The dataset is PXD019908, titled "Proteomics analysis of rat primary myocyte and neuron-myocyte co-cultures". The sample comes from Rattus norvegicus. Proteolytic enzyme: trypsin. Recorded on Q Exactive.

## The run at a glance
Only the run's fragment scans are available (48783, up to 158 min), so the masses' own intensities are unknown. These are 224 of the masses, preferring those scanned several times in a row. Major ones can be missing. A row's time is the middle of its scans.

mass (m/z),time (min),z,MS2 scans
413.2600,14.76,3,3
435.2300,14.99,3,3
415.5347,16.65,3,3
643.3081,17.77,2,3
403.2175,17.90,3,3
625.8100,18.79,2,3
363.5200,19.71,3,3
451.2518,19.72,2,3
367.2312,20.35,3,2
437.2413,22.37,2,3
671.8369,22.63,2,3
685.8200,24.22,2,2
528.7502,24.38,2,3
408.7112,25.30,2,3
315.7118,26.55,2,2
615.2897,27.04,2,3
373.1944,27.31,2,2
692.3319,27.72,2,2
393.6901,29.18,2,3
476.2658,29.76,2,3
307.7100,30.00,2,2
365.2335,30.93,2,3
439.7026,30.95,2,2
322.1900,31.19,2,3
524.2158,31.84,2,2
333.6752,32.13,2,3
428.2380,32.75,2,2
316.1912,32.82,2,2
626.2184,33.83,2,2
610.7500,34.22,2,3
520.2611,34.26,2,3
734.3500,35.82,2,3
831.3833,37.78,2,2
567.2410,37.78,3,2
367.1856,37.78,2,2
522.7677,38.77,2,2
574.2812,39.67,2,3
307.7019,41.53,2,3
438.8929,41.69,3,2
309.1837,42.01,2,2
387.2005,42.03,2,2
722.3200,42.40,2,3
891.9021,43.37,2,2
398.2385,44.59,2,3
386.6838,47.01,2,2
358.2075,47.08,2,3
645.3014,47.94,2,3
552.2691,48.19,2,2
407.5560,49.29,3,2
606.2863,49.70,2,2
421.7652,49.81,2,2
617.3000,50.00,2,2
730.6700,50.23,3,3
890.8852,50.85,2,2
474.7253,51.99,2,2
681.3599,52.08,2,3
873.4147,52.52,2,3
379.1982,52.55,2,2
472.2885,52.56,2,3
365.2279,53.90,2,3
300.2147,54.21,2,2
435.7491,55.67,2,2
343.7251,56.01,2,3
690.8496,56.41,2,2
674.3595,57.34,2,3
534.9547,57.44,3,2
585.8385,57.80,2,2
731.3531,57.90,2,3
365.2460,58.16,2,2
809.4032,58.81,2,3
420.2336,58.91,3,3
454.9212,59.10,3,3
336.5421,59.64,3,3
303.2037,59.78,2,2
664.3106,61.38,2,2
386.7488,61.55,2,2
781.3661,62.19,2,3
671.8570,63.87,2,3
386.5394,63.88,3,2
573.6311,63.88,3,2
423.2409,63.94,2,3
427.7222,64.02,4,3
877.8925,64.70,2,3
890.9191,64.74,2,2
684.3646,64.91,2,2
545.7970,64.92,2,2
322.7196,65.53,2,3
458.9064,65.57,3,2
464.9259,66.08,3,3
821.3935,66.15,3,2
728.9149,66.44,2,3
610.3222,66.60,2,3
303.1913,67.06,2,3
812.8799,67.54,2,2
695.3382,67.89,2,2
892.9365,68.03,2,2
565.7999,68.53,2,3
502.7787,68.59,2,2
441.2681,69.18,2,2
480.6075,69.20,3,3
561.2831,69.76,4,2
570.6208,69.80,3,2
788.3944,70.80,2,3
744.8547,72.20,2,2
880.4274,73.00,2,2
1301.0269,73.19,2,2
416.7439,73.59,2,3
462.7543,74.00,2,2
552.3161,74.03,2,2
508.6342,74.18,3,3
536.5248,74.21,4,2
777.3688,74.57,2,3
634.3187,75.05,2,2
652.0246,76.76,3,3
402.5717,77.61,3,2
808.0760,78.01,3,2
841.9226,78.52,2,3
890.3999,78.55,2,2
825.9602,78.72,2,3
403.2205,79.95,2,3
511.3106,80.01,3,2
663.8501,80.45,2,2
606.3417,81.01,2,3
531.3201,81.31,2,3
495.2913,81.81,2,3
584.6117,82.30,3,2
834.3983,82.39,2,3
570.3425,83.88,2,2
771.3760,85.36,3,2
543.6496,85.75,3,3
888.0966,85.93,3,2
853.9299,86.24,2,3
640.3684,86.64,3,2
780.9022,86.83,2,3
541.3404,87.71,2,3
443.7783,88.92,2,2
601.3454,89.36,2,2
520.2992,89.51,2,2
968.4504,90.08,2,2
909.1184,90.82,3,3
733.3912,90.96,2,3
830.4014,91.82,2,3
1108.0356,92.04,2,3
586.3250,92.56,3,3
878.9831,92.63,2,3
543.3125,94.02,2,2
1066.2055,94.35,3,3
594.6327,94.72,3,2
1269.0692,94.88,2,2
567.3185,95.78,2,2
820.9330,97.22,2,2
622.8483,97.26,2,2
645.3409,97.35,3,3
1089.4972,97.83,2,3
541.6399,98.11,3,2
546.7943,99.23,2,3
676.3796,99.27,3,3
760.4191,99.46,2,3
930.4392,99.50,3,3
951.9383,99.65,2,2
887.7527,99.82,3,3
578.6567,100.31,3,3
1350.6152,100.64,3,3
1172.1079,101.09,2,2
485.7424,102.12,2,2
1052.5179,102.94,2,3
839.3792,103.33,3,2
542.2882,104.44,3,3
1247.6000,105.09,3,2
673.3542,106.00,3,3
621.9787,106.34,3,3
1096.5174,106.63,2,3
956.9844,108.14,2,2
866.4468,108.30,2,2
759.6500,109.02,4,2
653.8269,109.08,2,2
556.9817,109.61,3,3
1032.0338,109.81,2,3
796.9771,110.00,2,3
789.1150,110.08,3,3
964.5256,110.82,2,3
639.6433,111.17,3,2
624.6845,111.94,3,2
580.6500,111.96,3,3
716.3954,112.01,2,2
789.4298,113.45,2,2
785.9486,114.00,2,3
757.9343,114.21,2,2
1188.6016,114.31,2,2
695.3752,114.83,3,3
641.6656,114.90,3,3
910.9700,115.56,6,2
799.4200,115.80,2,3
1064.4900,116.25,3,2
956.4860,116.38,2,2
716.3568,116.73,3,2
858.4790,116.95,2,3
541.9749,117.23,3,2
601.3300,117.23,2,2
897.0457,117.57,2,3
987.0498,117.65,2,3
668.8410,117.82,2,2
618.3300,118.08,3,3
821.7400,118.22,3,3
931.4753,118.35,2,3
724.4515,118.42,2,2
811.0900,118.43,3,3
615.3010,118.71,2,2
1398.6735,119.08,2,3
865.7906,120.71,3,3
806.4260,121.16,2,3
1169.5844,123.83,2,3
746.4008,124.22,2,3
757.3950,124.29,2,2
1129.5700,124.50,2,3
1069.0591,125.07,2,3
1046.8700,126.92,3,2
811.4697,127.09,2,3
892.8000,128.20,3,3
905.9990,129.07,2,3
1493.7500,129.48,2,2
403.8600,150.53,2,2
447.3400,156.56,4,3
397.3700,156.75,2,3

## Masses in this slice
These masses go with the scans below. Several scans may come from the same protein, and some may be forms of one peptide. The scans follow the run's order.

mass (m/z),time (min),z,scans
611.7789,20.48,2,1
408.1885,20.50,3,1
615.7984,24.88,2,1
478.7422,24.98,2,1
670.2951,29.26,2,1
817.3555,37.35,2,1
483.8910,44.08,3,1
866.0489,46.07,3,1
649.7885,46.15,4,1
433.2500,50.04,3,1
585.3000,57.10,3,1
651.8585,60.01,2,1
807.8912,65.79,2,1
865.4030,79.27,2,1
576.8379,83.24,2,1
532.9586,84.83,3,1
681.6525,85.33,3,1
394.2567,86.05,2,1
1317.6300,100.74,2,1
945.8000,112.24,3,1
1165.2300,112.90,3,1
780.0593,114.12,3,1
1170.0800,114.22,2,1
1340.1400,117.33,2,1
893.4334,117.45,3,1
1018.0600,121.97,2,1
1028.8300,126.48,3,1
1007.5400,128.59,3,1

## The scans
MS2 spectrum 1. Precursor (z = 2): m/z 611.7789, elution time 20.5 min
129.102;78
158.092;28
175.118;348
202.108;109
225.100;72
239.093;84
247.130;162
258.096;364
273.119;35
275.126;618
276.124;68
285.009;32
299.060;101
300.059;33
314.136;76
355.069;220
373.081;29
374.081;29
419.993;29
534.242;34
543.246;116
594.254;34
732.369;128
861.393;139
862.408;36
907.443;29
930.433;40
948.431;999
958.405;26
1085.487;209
Proposed peptide: HHSENQSLDR (confidence 99%)
Source protein: Vesicle-associated membrane protein 7 (Vamp7, Q9JHW5)
Identified fragments: 158.092 (y1-NH3) | 175.118 (y1) | 247.130 (a2) | 273.119 (y2-NH3) | 275.126 (b2) | 534.242 (y9-H2O^2+) | 543.246 (y9^2+) | 732.369 (y6) | 861.393 (y7) | 930.433 (y8-H2O) | 948.431 (y8) | 1085.487 (y9)

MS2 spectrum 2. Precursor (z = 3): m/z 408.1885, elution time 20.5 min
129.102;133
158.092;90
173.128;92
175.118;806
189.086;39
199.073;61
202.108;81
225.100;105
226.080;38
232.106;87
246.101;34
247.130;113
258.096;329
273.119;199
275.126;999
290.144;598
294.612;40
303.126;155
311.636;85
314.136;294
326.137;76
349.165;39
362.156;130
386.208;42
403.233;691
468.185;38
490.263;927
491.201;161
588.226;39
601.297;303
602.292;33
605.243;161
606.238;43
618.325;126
Proposed peptide: HHSENQSLDR (confidence 99%)
Source protein: Vesicle-associated membrane protein 7 (Vamp7, Q9JHW5)
Identified fragments: 158.092 (y1-NH3) | 175.118 (y1) | 225.100 (internal HS) | 246.101 (b4^2+) | 247.130 (a2) | 273.119 (y2-NH3) | 275.126 (b2) | 290.144 (y2) | 294.612 (b5-NH3^2+) | 303.126 (b5^2+) | 362.156 (b3) | 386.208 (y3-NH3) | 403.233 (y3) | 468.185 (internal HSEN) | 490.263 (y4) | 491.201 (b4) | 588.226 (b5-NH3) | 601.297 (y5-NH3) | 605.243 (b5) | 618.325 (y5)

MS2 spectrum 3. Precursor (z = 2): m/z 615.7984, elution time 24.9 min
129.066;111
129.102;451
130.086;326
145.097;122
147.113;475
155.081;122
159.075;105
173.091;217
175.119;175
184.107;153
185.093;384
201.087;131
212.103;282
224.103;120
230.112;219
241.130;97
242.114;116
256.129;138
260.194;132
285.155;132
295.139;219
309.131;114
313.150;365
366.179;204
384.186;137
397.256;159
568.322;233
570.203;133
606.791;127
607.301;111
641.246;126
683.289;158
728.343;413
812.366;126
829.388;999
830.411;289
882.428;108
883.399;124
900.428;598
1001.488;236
Proposed peptide: AGTTATC(cam)GNHIK (confidence 99%)
Source protein: Coronin-7 (Coro7, O35828)
Identified fragments: 129.066 (b2) | 129.102 (y1-H2O) | 130.086 (y1-NH3) | 145.097 (internal TA-CO) | 147.113 (y1) | 155.081 (internal TA-H2O) | 159.075 (internal GT) | 173.091 (internal TA) | 212.103 (b3-H2O) | 230.112 (b3) | 260.194 (y2) | 309.131 (internal GNH) | 313.150 (b4-H2O) | 384.186 (b5-H2O) | 397.256 (y3) | 568.322 (y5) | 606.791 (parent-H2O^2+) | 728.343 (y6) | 812.366 (y7-NH3) | 829.388 (y7) | 882.428 (y8-H2O) | 883.399 (y8-NH3) | 900.428 (y8) | 1001.488 (y9)

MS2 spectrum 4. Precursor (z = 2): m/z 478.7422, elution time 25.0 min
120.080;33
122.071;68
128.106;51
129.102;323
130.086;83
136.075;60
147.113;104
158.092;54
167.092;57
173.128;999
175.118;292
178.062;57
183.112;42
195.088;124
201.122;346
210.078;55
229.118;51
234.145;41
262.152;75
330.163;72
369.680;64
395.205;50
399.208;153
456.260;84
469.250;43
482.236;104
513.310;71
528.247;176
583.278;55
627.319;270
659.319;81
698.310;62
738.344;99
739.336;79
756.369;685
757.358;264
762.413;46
Proposed peptide: TVEVEHSR (confidence 99%)
Source protein: Golgin A3 (Golga3, D3ZLD5)
Identified fragments: 158.092 (y1-NH3) | 173.128 (a2) | 175.118 (y1) | 183.112 (b2-H2O) | 201.122 (b2) | 229.118 (internal VE) | 262.152 (y2) | 330.163 (b3) | 369.680 (y6-H2O^2+) | 399.208 (y3) | 528.247 (y4) | 627.319 (y5) | 738.344 (y6-H2O) | 739.336 (y6-NH3) | 756.369 (y6)

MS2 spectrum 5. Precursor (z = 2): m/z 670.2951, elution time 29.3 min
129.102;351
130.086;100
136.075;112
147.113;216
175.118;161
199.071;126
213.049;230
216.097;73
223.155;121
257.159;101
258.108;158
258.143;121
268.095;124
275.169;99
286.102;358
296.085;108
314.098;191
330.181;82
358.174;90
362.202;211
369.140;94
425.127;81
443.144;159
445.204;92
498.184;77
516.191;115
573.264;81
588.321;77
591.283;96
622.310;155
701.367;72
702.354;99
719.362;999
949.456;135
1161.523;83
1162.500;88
Proposed peptide: no confident match

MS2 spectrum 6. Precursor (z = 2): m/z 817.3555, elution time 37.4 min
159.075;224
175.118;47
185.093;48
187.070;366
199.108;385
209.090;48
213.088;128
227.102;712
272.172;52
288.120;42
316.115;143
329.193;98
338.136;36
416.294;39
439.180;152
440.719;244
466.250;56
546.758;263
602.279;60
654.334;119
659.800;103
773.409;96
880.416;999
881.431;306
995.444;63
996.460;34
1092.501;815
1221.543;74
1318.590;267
Proposed peptide: DAEPEPDPESTHGPR (confidence 99%)
Source protein: CKLF-like MARVEL transmembrane domain containing 3 (Cmtm3, A0A8I5ZUD6)
Identified fragments: 159.075 (a2) | 175.118 (y1) | 185.093 (internal PD-CO) | 187.070 (b2) | 199.108 (internal EP-CO) | 209.090 (internal EP-H2O) | 213.088 (internal PD) | 227.102 (internal EP) | 272.172 (y2) | 288.120 (a3) | 316.115 (b3) | 329.193 (y3) | 439.180 (internal PEPD) | 440.719 (y8^2+) | 466.250 (y4) | 546.758 (y10^2+) | 602.279 (y11-H2O^2+) | 654.334 (y6) | 659.800 (y12^2+) | 880.416 (y8) | 995.444 (y9) | 1092.501 (y10) | 1221.543 (y11) | 1318.590 (y12)

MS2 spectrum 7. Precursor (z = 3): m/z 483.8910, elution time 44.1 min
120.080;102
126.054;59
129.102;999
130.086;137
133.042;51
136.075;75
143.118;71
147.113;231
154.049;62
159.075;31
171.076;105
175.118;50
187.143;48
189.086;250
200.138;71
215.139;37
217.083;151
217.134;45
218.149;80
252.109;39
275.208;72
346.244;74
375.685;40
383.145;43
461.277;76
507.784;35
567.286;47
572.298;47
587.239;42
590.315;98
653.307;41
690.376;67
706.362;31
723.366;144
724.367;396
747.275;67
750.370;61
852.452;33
Proposed peptide: MNHFGC(cam)LEDAKK (confidence 99%)
Source protein: Poly [ADP-ribose] polymerase (Parp3, A0A8I5ZLL0)
Identified fragments: 120.080 (F immonium) | 129.102 (y1-H2O) | 130.086 (y1-NH3) | 133.042 (C(cam) immonium) | 147.113 (y1) | 275.208 (y2) | 346.244 (y3) | 383.145 (b3) | 461.277 (y4) | 572.298 (y5-H2O) | 587.239 (b5) | 590.315 (y5) | 747.275 (b6)

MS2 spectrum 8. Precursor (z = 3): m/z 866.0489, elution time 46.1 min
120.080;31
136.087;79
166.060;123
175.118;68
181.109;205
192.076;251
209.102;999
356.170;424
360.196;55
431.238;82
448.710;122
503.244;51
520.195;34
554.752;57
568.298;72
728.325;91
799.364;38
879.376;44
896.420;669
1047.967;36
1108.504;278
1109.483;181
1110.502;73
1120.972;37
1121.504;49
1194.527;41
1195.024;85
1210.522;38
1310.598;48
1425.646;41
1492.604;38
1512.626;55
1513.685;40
Proposed peptide: AHFFTQGSAHSDTTPDPAC(cam)HAANR (confidence 99%)
Source protein: Arylsulfatase A (Arsa, F7FF93)
Identified fragments: 120.080 (F immonium) | 175.118 (y1) | 181.109 (a2) | 209.102 (b2) | 356.170 (b3) | 360.196 (y3) | 431.238 (y4) | 448.710 (y8^2+) | 503.244 (b4) | 554.752 (y10^2+) | 568.298 (y5) | 728.325 (y6) | 799.364 (y7) | 879.376 (y8-NH3) | 896.420 (y8) | 1108.504 (y10) | 1120.972 (y21^2+) | 1194.527 (y22^2+) | 1195.024 (y22^2+ isotope) | 1310.598 (y12) | 1425.646 (y13) | 1512.626 (y14)

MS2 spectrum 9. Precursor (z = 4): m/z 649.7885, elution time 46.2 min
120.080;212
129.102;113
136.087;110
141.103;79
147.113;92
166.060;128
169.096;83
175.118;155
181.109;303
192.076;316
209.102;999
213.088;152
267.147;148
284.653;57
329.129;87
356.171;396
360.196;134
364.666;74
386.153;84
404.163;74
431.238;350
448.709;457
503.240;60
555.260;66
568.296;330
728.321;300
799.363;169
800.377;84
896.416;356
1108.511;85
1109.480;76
The same neutral mass as scan 8, at another charge and at about the same time. Recurring here: scan 8's y3, y4, y5, y6, y7, y8, y8^2+ and y10.
Proposed peptide: AHFFTQGSAHSDTTPDPAC(cam)HAANR (confidence 90%)
Source protein: Arylsulfatase A (Arsa, F7FF93)
Identified fragments: 120.080 (F immonium) | 141.103 (internal PA-CO) | 169.096 (internal PA) | 175.118 (y1) | 181.109 (a2) | 209.102 (b2) | 213.088 (internal PD) | 284.653 (y5^2+) | 329.129 (internal PAC(cam)) | 356.171 (b3) | 360.196 (y3) | 364.666 (y6^2+) | 431.238 (y4) | 448.709 (y8^2+) | 503.240 (b4) | 568.296 (y5) | 728.321 (y6) | 799.363 (y7) | 896.416 (y8) | 1108.511 (y10)

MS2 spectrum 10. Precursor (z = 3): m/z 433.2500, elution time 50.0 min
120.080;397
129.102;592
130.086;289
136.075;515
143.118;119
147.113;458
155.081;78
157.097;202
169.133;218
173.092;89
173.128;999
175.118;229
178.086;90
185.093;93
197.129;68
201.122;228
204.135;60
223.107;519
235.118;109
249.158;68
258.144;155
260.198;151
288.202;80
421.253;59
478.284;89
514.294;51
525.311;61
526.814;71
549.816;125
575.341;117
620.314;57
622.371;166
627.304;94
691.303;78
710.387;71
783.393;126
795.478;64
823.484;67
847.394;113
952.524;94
Proposed peptide: no reliable match

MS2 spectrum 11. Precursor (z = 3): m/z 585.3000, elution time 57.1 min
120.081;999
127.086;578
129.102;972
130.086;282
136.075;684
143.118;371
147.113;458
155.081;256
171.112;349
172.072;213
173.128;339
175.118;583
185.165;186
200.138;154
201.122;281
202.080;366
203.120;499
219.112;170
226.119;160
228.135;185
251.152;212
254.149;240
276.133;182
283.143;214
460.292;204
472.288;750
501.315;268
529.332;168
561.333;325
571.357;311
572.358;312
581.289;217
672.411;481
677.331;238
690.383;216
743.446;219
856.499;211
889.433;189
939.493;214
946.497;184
Proposed peptide: SNQVEHLQQETATLR (confidence 90%)
Source protein: Golgin A3 (Golga3, D3ZLD5)
Identified fragments: 175.118 (y1) | 202.080 (b2) | 460.292 (y4) | 561.333 (y5) | 690.383 (y6) | 946.497 (y8)

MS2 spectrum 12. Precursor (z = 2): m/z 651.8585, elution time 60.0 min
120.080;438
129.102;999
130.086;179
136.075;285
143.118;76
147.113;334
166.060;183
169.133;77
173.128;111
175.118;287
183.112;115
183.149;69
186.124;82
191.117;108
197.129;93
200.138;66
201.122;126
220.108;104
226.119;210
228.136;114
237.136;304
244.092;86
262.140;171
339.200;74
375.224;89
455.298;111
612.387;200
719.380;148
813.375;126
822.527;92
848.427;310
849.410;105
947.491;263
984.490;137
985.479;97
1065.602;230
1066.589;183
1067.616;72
Proposed peptide: LNKVEAC(cam)LLDK (confidence 99%)
Source protein: Gamma-interferon-inducible lysosomal thiol reductase (Ifi30, Q499T2)
Identified fragments: 129.102 (y1-H2O) | 130.086 (y1-NH3) | 147.113 (y1) | 200.138 (a2) | 228.136 (b2) | 262.140 (y2) | 339.200 (b3-NH3) | 375.224 (y3) | 455.298 (b4) | 719.380 (y6) | 848.427 (y7) | 947.491 (y8)

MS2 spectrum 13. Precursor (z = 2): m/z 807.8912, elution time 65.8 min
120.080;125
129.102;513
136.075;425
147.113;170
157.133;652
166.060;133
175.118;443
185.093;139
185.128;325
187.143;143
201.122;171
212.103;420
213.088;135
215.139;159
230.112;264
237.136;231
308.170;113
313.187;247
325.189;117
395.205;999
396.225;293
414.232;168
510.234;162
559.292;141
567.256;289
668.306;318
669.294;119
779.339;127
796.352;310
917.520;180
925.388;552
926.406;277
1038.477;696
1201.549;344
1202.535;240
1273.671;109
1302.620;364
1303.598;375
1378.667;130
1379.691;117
Proposed peptide: AIQTYLEQTGN(deam)GYR (confidence 99%)
Source protein: Poly [ADP-ribose] polymerase (Parp3, A0A8I5ZLL0)
Identified fragments: 136.075 (Y immonium) | 157.133 (a2) | 175.118 (y1) | 185.128 (b2) | 212.103 (internal QT-H2O) | 230.112 (internal QT) | 313.187 (b3) | 395.205 (y3) | 396.225 (b4-H2O) | 414.232 (b4) | 510.234 (y4) | 559.292 (b5-H2O) | 567.256 (y5) | 668.306 (y6) | 779.339 (y7-NH3) | 796.352 (y7) | 925.388 (y8) | 1038.477 (y9) | 1201.549 (y10) | 1302.620 (y11)

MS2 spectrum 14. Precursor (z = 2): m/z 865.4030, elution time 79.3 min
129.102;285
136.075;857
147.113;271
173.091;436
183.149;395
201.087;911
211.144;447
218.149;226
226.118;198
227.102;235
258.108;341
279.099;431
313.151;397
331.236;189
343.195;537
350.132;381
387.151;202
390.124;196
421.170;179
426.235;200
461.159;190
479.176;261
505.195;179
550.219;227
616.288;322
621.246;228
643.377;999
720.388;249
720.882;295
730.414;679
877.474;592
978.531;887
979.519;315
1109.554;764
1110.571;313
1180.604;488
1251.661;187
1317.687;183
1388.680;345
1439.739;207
Proposed peptide: AEYDAAMTFSPSQIAK (confidence 99%)
Source protein: Arylsulfatase A (Arsa, F7FF93)
Identified fragments: 129.102 (y1-H2O) | 136.075 (Y immonium) | 147.113 (y1) | 173.091 (a2) | 201.087 (b2) | 218.149 (y2) | 258.108 (internal DAA) | 279.099 (internal YD) | 313.151 (internal PSQ) | 331.236 (y3) | 350.132 (internal YDA) | 421.170 (internal YDAA) | 426.235 (internal PSQI) | 461.159 (b4-H2O) | 479.176 (b4) | 550.219 (b5) | 621.246 (b6) | 643.377 (y6) | 730.414 (y7) | 877.474 (y8) | 978.531 (y9) | 1109.554 (y10) | 1180.604 (y11) | 1251.661 (y12)

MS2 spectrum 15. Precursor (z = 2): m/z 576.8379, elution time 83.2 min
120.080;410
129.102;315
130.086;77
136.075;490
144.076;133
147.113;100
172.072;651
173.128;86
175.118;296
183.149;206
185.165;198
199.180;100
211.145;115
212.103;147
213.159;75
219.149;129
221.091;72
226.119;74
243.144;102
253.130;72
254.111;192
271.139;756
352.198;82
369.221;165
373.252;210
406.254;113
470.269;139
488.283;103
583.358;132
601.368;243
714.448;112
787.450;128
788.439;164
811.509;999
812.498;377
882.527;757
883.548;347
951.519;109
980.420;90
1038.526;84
Proposed peptide: NGVAPIIDVVR (confidence 99%)
Source protein: Large ribosomal subunit protein uL15 (Rpl27a, P18445)
Identified fragments: 144.076 (a2) | 172.072 (b2) | 175.118 (y1) | 183.149 (internal PI-CO) | 211.145 (internal PI) | 243.144 (a3) | 253.130 (b3-H2O) | 254.111 (b3-NH3) | 271.139 (b3) | 373.252 (y3) | 406.254 (y7^2+) | 470.269 (y4-H2O) | 488.283 (y4) | 583.358 (y5-H2O) | 601.368 (y5) | 714.448 (y6) | 811.509 (y7) | 882.527 (y8)

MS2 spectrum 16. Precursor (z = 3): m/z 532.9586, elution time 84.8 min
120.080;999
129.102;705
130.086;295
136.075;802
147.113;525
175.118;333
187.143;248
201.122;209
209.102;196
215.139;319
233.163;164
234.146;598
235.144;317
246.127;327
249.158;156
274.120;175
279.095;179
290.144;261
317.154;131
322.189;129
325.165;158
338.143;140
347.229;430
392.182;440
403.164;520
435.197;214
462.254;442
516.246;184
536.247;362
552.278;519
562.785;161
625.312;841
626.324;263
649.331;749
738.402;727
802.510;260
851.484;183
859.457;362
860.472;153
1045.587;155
Proposed peptide: LTAHEPPLLYDLSK (confidence 99%)
Source protein: Arylsulfatase A (Arsa, F7FF93)
Identified fragments: 129.102 (y1-H2O) | 130.086 (y1-NH3) | 136.075 (Y immonium) | 147.113 (y1) | 187.143 (a2) | 201.122 (internal LS) | 209.102 (internal AH) | 215.139 (b2) | 234.146 (y2) | 279.095 (internal YD) | 325.165 (b6^2+) | 338.143 (internal AHE) | 347.229 (y3) | 392.182 (internal LYD) | 435.197 (internal AHEP) | 462.254 (y4) | 552.278 (b5) | 625.312 (y5) | 649.331 (b6) | 738.402 (y6) | 851.484 (y7) | 859.457 (b8) | 1045.587 (y9)

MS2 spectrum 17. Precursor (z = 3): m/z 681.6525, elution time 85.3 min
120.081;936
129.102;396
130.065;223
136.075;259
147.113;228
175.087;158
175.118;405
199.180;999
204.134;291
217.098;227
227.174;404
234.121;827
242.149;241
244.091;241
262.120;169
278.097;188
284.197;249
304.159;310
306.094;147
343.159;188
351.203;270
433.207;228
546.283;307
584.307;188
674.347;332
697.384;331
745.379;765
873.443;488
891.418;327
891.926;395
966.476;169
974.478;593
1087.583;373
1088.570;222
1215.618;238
Proposed peptide: not identified

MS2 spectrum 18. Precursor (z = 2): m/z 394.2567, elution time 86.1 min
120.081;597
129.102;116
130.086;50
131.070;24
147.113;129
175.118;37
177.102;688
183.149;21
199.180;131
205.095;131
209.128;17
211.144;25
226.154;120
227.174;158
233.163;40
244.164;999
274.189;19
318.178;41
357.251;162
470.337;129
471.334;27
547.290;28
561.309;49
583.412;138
Proposed peptide: GFILLPK (confidence 99%)
Source protein: Coronin-7 (Coro7, O35828)
Identified fragments: 120.081 (F immonium) | 129.102 (y1-H2O) | 130.086 (y1-NH3) | 147.113 (y1) | 177.102 (a2) | 183.149 (internal LP-CO) | 199.180 (internal IL-CO) | 205.095 (b2) | 211.144 (internal LP) | 226.154 (y2-H2O) | 227.174 (internal IL) | 244.164 (y2) | 318.178 (b3) | 357.251 (y3) | 470.337 (y4) | 583.412 (y5)

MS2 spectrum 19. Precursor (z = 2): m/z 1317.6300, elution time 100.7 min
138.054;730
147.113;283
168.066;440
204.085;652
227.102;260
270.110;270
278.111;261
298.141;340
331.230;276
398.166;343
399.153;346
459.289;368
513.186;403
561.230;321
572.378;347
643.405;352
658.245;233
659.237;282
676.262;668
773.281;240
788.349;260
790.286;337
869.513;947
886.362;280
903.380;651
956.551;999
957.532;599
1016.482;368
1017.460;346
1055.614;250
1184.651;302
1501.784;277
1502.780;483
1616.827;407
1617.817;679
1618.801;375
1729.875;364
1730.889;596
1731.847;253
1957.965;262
Proposed peptide: DPGENYNLLDSTEEVSPEALQALK as its M+2 isotope (confidence 98%)
Source protein: Arylsulfatase A (Arsa, F7FF93)
Identified fragments: 147.113 (y1) | 227.102 (internal PE) | 270.110 (b3) | 298.141 (internal PEA) | 331.230 (y3) | 398.166 (internal PGEN) | 399.153 (b4) | 459.289 (y4) | 513.186 (b5) | 561.230 (internal PGENY) | 572.378 (y5) | 643.405 (y6) | 658.245 (b6-H2O) | 659.237 (b6-NH3) | 676.262 (b6) | 773.281 (b7-NH3) | 790.286 (b7) | 869.513 (y8) | 886.362 (b8-NH3) | 903.380 (b8) | 956.551 (y9) | 1016.482 (b9) | 1055.614 (y10) | 1184.651 (y11) | 1501.784 (y14) | 1502.780 (y14 isotope) | 1616.827 (y15) | 1617.817 (y15 isotope) | 1729.875 (y16) | 1730.889 (y16 isotope)

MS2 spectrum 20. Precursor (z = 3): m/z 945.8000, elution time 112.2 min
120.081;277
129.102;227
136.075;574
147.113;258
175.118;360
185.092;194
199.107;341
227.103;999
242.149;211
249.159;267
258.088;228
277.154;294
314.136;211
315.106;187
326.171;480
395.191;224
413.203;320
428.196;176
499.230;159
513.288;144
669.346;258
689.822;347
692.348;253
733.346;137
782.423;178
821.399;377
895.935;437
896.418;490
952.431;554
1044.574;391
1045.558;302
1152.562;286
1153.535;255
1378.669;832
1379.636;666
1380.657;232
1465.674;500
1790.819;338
Proposed peptide: LGPC(cam)LQLYVPEVSPESIMEC(cam)ATGKR as its M+1 isotope (confidence 90%)
Source protein: Gamma-interferon-inducible lysosomal thiol reductase (Ifi30, Q499T2)
Identified fragments: 136.075 (Y immonium) | 175.118 (y1) | 185.092 (internal SP) | 199.107 (internal PE-CO) | 227.103 (internal PE) | 242.149 (internal LQ) | 249.159 (internal LY-CO) | 277.154 (internal LY) | 314.136 (internal SPE) | 326.171 (internal VPE) | 413.203 (internal PEVS) | 428.196 (b4) | 499.230 (internal PC(cam)LQ) | 669.346 (b6) | 689.822 (y12^2+) | 692.348 (y6) | 733.346 (y13^2+) | 782.423 (b7) | 821.399 (y7) | 895.935 (y16^2+) | 952.431 (y8) | 1044.574 (b9) | 1152.562 (y10) | 1378.669 (y12) | 1465.674 (y13) | 1790.819 (y16)

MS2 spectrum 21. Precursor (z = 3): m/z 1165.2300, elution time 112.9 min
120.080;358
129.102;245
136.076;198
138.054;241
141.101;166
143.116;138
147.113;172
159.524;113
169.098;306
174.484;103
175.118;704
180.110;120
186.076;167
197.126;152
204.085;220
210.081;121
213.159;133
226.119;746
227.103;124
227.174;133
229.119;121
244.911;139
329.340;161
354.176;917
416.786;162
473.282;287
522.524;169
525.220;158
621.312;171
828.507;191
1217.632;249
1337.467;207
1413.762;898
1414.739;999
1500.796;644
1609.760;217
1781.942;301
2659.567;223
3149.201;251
Proposed peptide: GENQLYC(cam)YEVTPQQPALSPVTQC(cam)ILENALR as its M+2 isotope (confidence 25%); else GEN(deam)QLYC(cam)YEVTPQQPALSPVTQC(cam)ILENALR as its M+1 isotope (confidence 20%)
The extra dalton could be deamidation or an isotope peak.
Source protein: Coronin-7 (Coro7, O35828), if the peptide is right
Identified fragments for the first candidate: 136.076 (Y immonium) | 175.118 (y1) | 354.176 (internal PQQ) | 473.282 (y4) | 525.220 (b5-NH3) | 828.507 (y7) | 1217.632 (y10) | 1413.762 (y12) | 1500.796 (y13) | 1781.942 (y16)

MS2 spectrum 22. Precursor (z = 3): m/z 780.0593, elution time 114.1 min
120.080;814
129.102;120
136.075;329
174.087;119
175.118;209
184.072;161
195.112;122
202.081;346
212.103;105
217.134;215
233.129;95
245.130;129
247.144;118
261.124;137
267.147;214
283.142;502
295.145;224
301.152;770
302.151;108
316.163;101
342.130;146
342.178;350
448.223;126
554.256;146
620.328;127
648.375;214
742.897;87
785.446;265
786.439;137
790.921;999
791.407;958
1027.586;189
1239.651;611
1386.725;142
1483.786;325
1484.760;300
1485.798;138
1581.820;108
Proposed peptide: NSVFFYPPFPDEIHGVFAVR (confidence 99%)
Source protein: Arylsulfatase A (Arsa, F7FF93)
Identified fragments: 120.080 (F immonium) | 136.075 (Y immonium) | 174.087 (a2) | 175.118 (y1) | 184.072 (b2-H2O) | 195.112 (internal PP) | 202.081 (b2) | 217.134 (internal PF-CO) | 233.129 (internal YP-CO) | 245.130 (internal PF) | 247.144 (internal VF) | 261.124 (internal YP) | 283.142 (b3-H2O) | 295.145 (internal FF) | 301.152 (b3) | 342.130 (internal PDE) | 448.223 (b4) | 620.328 (y11^2+) | 648.375 (y6) | 785.446 (y7) | 790.921 (y14^2+) | 1027.586 (y9) | 1239.651 (y11) | 1386.725 (y12) | 1483.786 (y13)

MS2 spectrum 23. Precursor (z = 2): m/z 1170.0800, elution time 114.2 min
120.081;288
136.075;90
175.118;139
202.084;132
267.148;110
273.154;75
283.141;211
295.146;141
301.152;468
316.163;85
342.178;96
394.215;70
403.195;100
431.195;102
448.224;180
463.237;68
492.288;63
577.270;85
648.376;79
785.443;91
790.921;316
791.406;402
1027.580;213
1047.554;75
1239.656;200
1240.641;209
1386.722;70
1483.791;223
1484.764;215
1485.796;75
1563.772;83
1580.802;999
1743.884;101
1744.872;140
Proposed peptide: NSVFFYPPFPDEIHGVFAVR as its M+1 isotope (confidence 99%)
Source protein: Arylsulfatase A (Arsa, F7FF93)
Identified fragments: 120.081 (F immonium) | 136.075 (Y immonium) | 175.118 (y1) | 202.084 (b2) | 273.154 (a3) | 283.141 (b3-H2O) | 295.146 (internal FF) | 301.152 (b3) | 394.215 (internal VFF) | 431.195 (b4-NH3) | 448.224 (b4) | 492.288 (y4) | 577.270 (b5-H2O) | 648.376 (y6) | 785.443 (y7) | 790.921 (y14^2+) | 1027.580 (y9) | 1239.656 (y11) | 1386.722 (y12) | 1483.791 (y13) | 1563.772 (y14-NH3) | 1580.802 (y14) | 1743.884 (y15) | 1744.872 (y15 isotope)

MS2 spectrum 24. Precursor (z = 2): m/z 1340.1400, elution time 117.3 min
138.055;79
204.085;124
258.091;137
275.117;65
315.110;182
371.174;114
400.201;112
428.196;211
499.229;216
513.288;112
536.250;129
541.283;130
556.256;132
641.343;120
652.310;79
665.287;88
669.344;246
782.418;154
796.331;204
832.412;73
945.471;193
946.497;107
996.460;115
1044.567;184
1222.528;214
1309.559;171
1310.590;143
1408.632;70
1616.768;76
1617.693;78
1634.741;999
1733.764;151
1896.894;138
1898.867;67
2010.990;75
Proposed peptide: LGPC(cam)LQLYVPEVSPESIMEC(cam)ATGK as its M+1 isotope (confidence 99%)
Source protein: Gamma-interferon-inducible lysosomal thiol reductase (Ifi30, Q499T2)
Identified fragments: 258.091 (internal PC(cam)) | 315.110 (internal GPC(cam)) | 371.174 (internal PC(cam)L) | 400.201 (a4) | 428.196 (b4) | 513.288 (a5) | 536.250 (y5) | 541.283 (b5) | 641.343 (a6) | 652.310 (b6-NH3) | 665.287 (y6) | 669.344 (b6) | 782.418 (b7) | 796.331 (y7) | 945.471 (b8) | 996.460 (y9) | 1044.567 (b9) | 1222.528 (y11) | 1309.559 (y12) | 1408.632 (y13) | 1617.693 (y15-NH3) | 1634.741 (y15) | 1896.894 (y17)

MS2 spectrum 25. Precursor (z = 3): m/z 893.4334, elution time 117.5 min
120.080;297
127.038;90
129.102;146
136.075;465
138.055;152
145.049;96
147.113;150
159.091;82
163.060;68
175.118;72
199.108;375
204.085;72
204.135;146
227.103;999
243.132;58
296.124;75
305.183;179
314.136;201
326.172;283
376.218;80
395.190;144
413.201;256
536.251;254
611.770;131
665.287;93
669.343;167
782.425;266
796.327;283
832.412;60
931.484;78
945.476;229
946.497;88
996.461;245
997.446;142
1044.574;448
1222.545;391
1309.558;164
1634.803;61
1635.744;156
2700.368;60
Proposed peptide: LGPC(cam)LQLYVPEVSPESIMEC(cam)ATGK (confidence 99%)
Source protein: Gamma-interferon-inducible lysosomal thiol reductase (Ifi30, Q499T2)
Identified fragments: 129.102 (y1-H2O) | 136.075 (Y immonium) | 147.113 (y1) | 199.108 (internal PE-CO) | 204.135 (y2) | 227.103 (internal PE) | 296.124 (internal SPE-H2O) | 305.183 (y3) | 314.136 (internal SPE) | 326.172 (internal VPE) | 376.218 (y4) | 413.201 (internal PEVS) | 536.251 (y5) | 611.770 (y11^2+) | 665.287 (y6) | 669.343 (b6) | 782.425 (b7) | 796.327 (y7) | 945.476 (b8) | 996.461 (y9) | 1044.574 (b9) | 1222.545 (y11) | 1309.558 (y12)

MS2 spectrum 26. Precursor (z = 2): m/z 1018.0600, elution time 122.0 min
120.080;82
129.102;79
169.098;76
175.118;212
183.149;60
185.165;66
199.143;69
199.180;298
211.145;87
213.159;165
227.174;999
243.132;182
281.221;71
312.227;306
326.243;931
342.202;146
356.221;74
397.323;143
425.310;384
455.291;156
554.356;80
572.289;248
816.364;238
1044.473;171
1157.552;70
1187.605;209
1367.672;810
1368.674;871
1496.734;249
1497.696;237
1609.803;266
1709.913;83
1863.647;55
Proposed peptide: no confident match

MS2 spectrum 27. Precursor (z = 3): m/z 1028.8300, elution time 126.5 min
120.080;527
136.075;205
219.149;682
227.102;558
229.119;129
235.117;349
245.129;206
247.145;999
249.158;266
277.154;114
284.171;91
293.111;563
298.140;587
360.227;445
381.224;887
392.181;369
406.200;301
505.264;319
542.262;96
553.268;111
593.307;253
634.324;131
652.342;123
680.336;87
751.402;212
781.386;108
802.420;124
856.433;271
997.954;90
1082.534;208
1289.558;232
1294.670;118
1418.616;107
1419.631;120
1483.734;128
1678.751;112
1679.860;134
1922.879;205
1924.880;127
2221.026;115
Proposed peptide: VFLYEVIPEAPFFLEC(cam)NSFTSPDPHK as its M+1 isotope (confidence 99%)
Source protein: Coronin-7 (Coro7, O35828)
Identified fragments: 120.080 (F immonium) | 136.075 (Y immonium) | 219.149 (a2) | 227.102 (internal PE) | 229.119 (internal EV) | 235.117 (internal PH) | 245.129 (internal PF) | 247.145 (b2) | 249.158 (internal LY-CO) | 277.154 (internal LY) | 284.171 (y2) | 293.111 (internal YE) | 298.140 (internal PEA) | 360.227 (b3) | 381.224 (y3) | 392.181 (internal YEV) | 406.200 (internal LYE) | 505.264 (internal LYEV) | 542.262 (internal PEAPF) | 553.268 (internal FLYE) | 593.307 (y5) | 634.324 (b5-H2O) | 652.342 (b5) | 680.336 (y6) | 751.402 (b6) | 781.386 (y7) | 1289.558 (y11) | 1418.616 (y12) | 1419.631 (y12 isotope) | 1678.751 (y14) | 1922.879 (y16)

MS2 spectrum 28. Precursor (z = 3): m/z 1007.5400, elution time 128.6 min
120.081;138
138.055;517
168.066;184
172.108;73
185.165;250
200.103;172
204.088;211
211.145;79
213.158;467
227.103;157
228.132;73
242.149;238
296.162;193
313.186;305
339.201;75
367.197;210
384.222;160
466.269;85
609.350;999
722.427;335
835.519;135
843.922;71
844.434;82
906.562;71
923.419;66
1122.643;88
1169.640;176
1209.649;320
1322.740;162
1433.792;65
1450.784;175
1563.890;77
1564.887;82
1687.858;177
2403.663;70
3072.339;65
Proposed peptide: QALAVMNC(cam)EVLQVLQLSDTAIIPISHR as its M+1 isotope (confidence 85%)
Source protein: Coronin-7 (Coro7, O35828)
Identified fragments: 172.108 (a2) | 185.165 (internal VL-CO) | 200.103 (b2) | 211.145 (internal IP) | 213.158 (internal VL) | 228.132 (internal QV) | 242.149 (internal LQ) | 296.162 (b3-NH3) | 313.186 (b3) | 367.197 (b4-NH3) | 384.222 (b4) | 466.269 (b5-NH3) | 609.350 (y5) | 722.427 (y6) | 835.519 (y7) | 906.562 (y8) | 1122.643 (y10) | 1209.649 (y11) | 1322.740 (y12) | 1433.792 (y13-NH3) | 1450.784 (y13) | 1563.890 (y14) | 1564.887 (y14 isotope)

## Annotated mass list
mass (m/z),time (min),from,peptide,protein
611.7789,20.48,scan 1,HHSENQSLDR,Vamp7
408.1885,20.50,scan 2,HHSENQSLDR,Vamp7
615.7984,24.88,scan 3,AGTTATC(cam)GNHIK,Coro7
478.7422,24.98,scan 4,TVEVEHSR,Golga3
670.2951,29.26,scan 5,unlabelled,-
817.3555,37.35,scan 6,DAEPEPDPESTHGPR,Cmtm3
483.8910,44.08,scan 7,MNHFGC(cam)LEDAKK,Parp3
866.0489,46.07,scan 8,AHFFTQGSAHSDTTPDPAC(cam)HAANR,Arsa
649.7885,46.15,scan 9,AHFFTQGSAHSDTTPDPAC(cam)HAANR,Arsa
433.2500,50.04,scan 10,unlabelled,-
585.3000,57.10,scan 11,SNQVEHLQQETATLR,Golga3
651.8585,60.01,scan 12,LNKVEAC(cam)LLDK,Ifi30
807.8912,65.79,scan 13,AIQTYLEQTGN(deam)GYR,Parp3
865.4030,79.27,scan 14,AEYDAAMTFSPSQIAK,Arsa
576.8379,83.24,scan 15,NGVAPIIDVVR,Rpl27a
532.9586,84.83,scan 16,LTAHEPPLLYDLSK,Arsa
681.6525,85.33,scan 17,unlabelled,-
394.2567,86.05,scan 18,GFILLPK,Coro7
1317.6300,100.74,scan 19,DPGENYNLLDSTEEVSPEALQALK as its M+2 isotope,Arsa
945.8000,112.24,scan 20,LGPC(cam)LQLYVPEVSPESIMEC(cam)ATGKR as its M+1 isotope,Ifi30
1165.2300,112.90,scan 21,GENQLYC(cam)YEVTPQQPALSPVTQC(cam)ILENALR as its M+2 isotope (only a guess),"Coro7, if the peptide is right"
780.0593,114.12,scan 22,NSVFFYPPFPDEIHGVFAVR,Arsa
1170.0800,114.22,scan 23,NSVFFYPPFPDEIHGVFAVR as its M+1 isotope,Arsa
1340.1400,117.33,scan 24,LGPC(cam)LQLYVPEVSPESIMEC(cam)ATGK as its M+1 isotope,Ifi30
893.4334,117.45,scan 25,LGPC(cam)LQLYVPEVSPESIMEC(cam)ATGK,Ifi30
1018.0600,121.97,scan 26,unlabelled,-
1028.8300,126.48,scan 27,VFLYEVIPEAPFFLEC(cam)NSFTSPDPHK as its M+1 isotope,Coro7
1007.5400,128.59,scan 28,QALAVMNC(cam)EVLQVLQLSDTAIIPISHR as its M+1 isotope,Coro7

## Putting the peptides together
- Scans 3, 18, 27 and 28: 4 peptides of Coronin-7 (Coro7, O35828). These scans cover residues 28-39, 318-344 and 752-784 of its 922 residues. Scan 21 may belong here too.
- Scans 4 and 11: 2 peptides of Golgin A3 (Golga3, D3ZLD5). These scans cover residues 817-831 and 892-899 of its 1487 residues.
- Scans 7 and 13: 2 peptides of Poly [ADP-ribose] polymerase (Parp3, A0A8I5ZLL0). These scans cover residues 109-120 and 331-344 of its 526 residues.
- Scans 8, 9, 14, 16, 19, 22 and 23: 5 peptides of Arylsulfatase A (Arsa, F7FF93). These scans cover residues 371-390, 396-457 and 464-479 of its 507 residues.
- Scans 12, 20, 24 and 25: 3 peptides of Gamma-interferon-inducible lysosomal thiol reductase (Ifi30, Q499T2). These scans cover residues 123-133 and 156-180 of its 248 residues.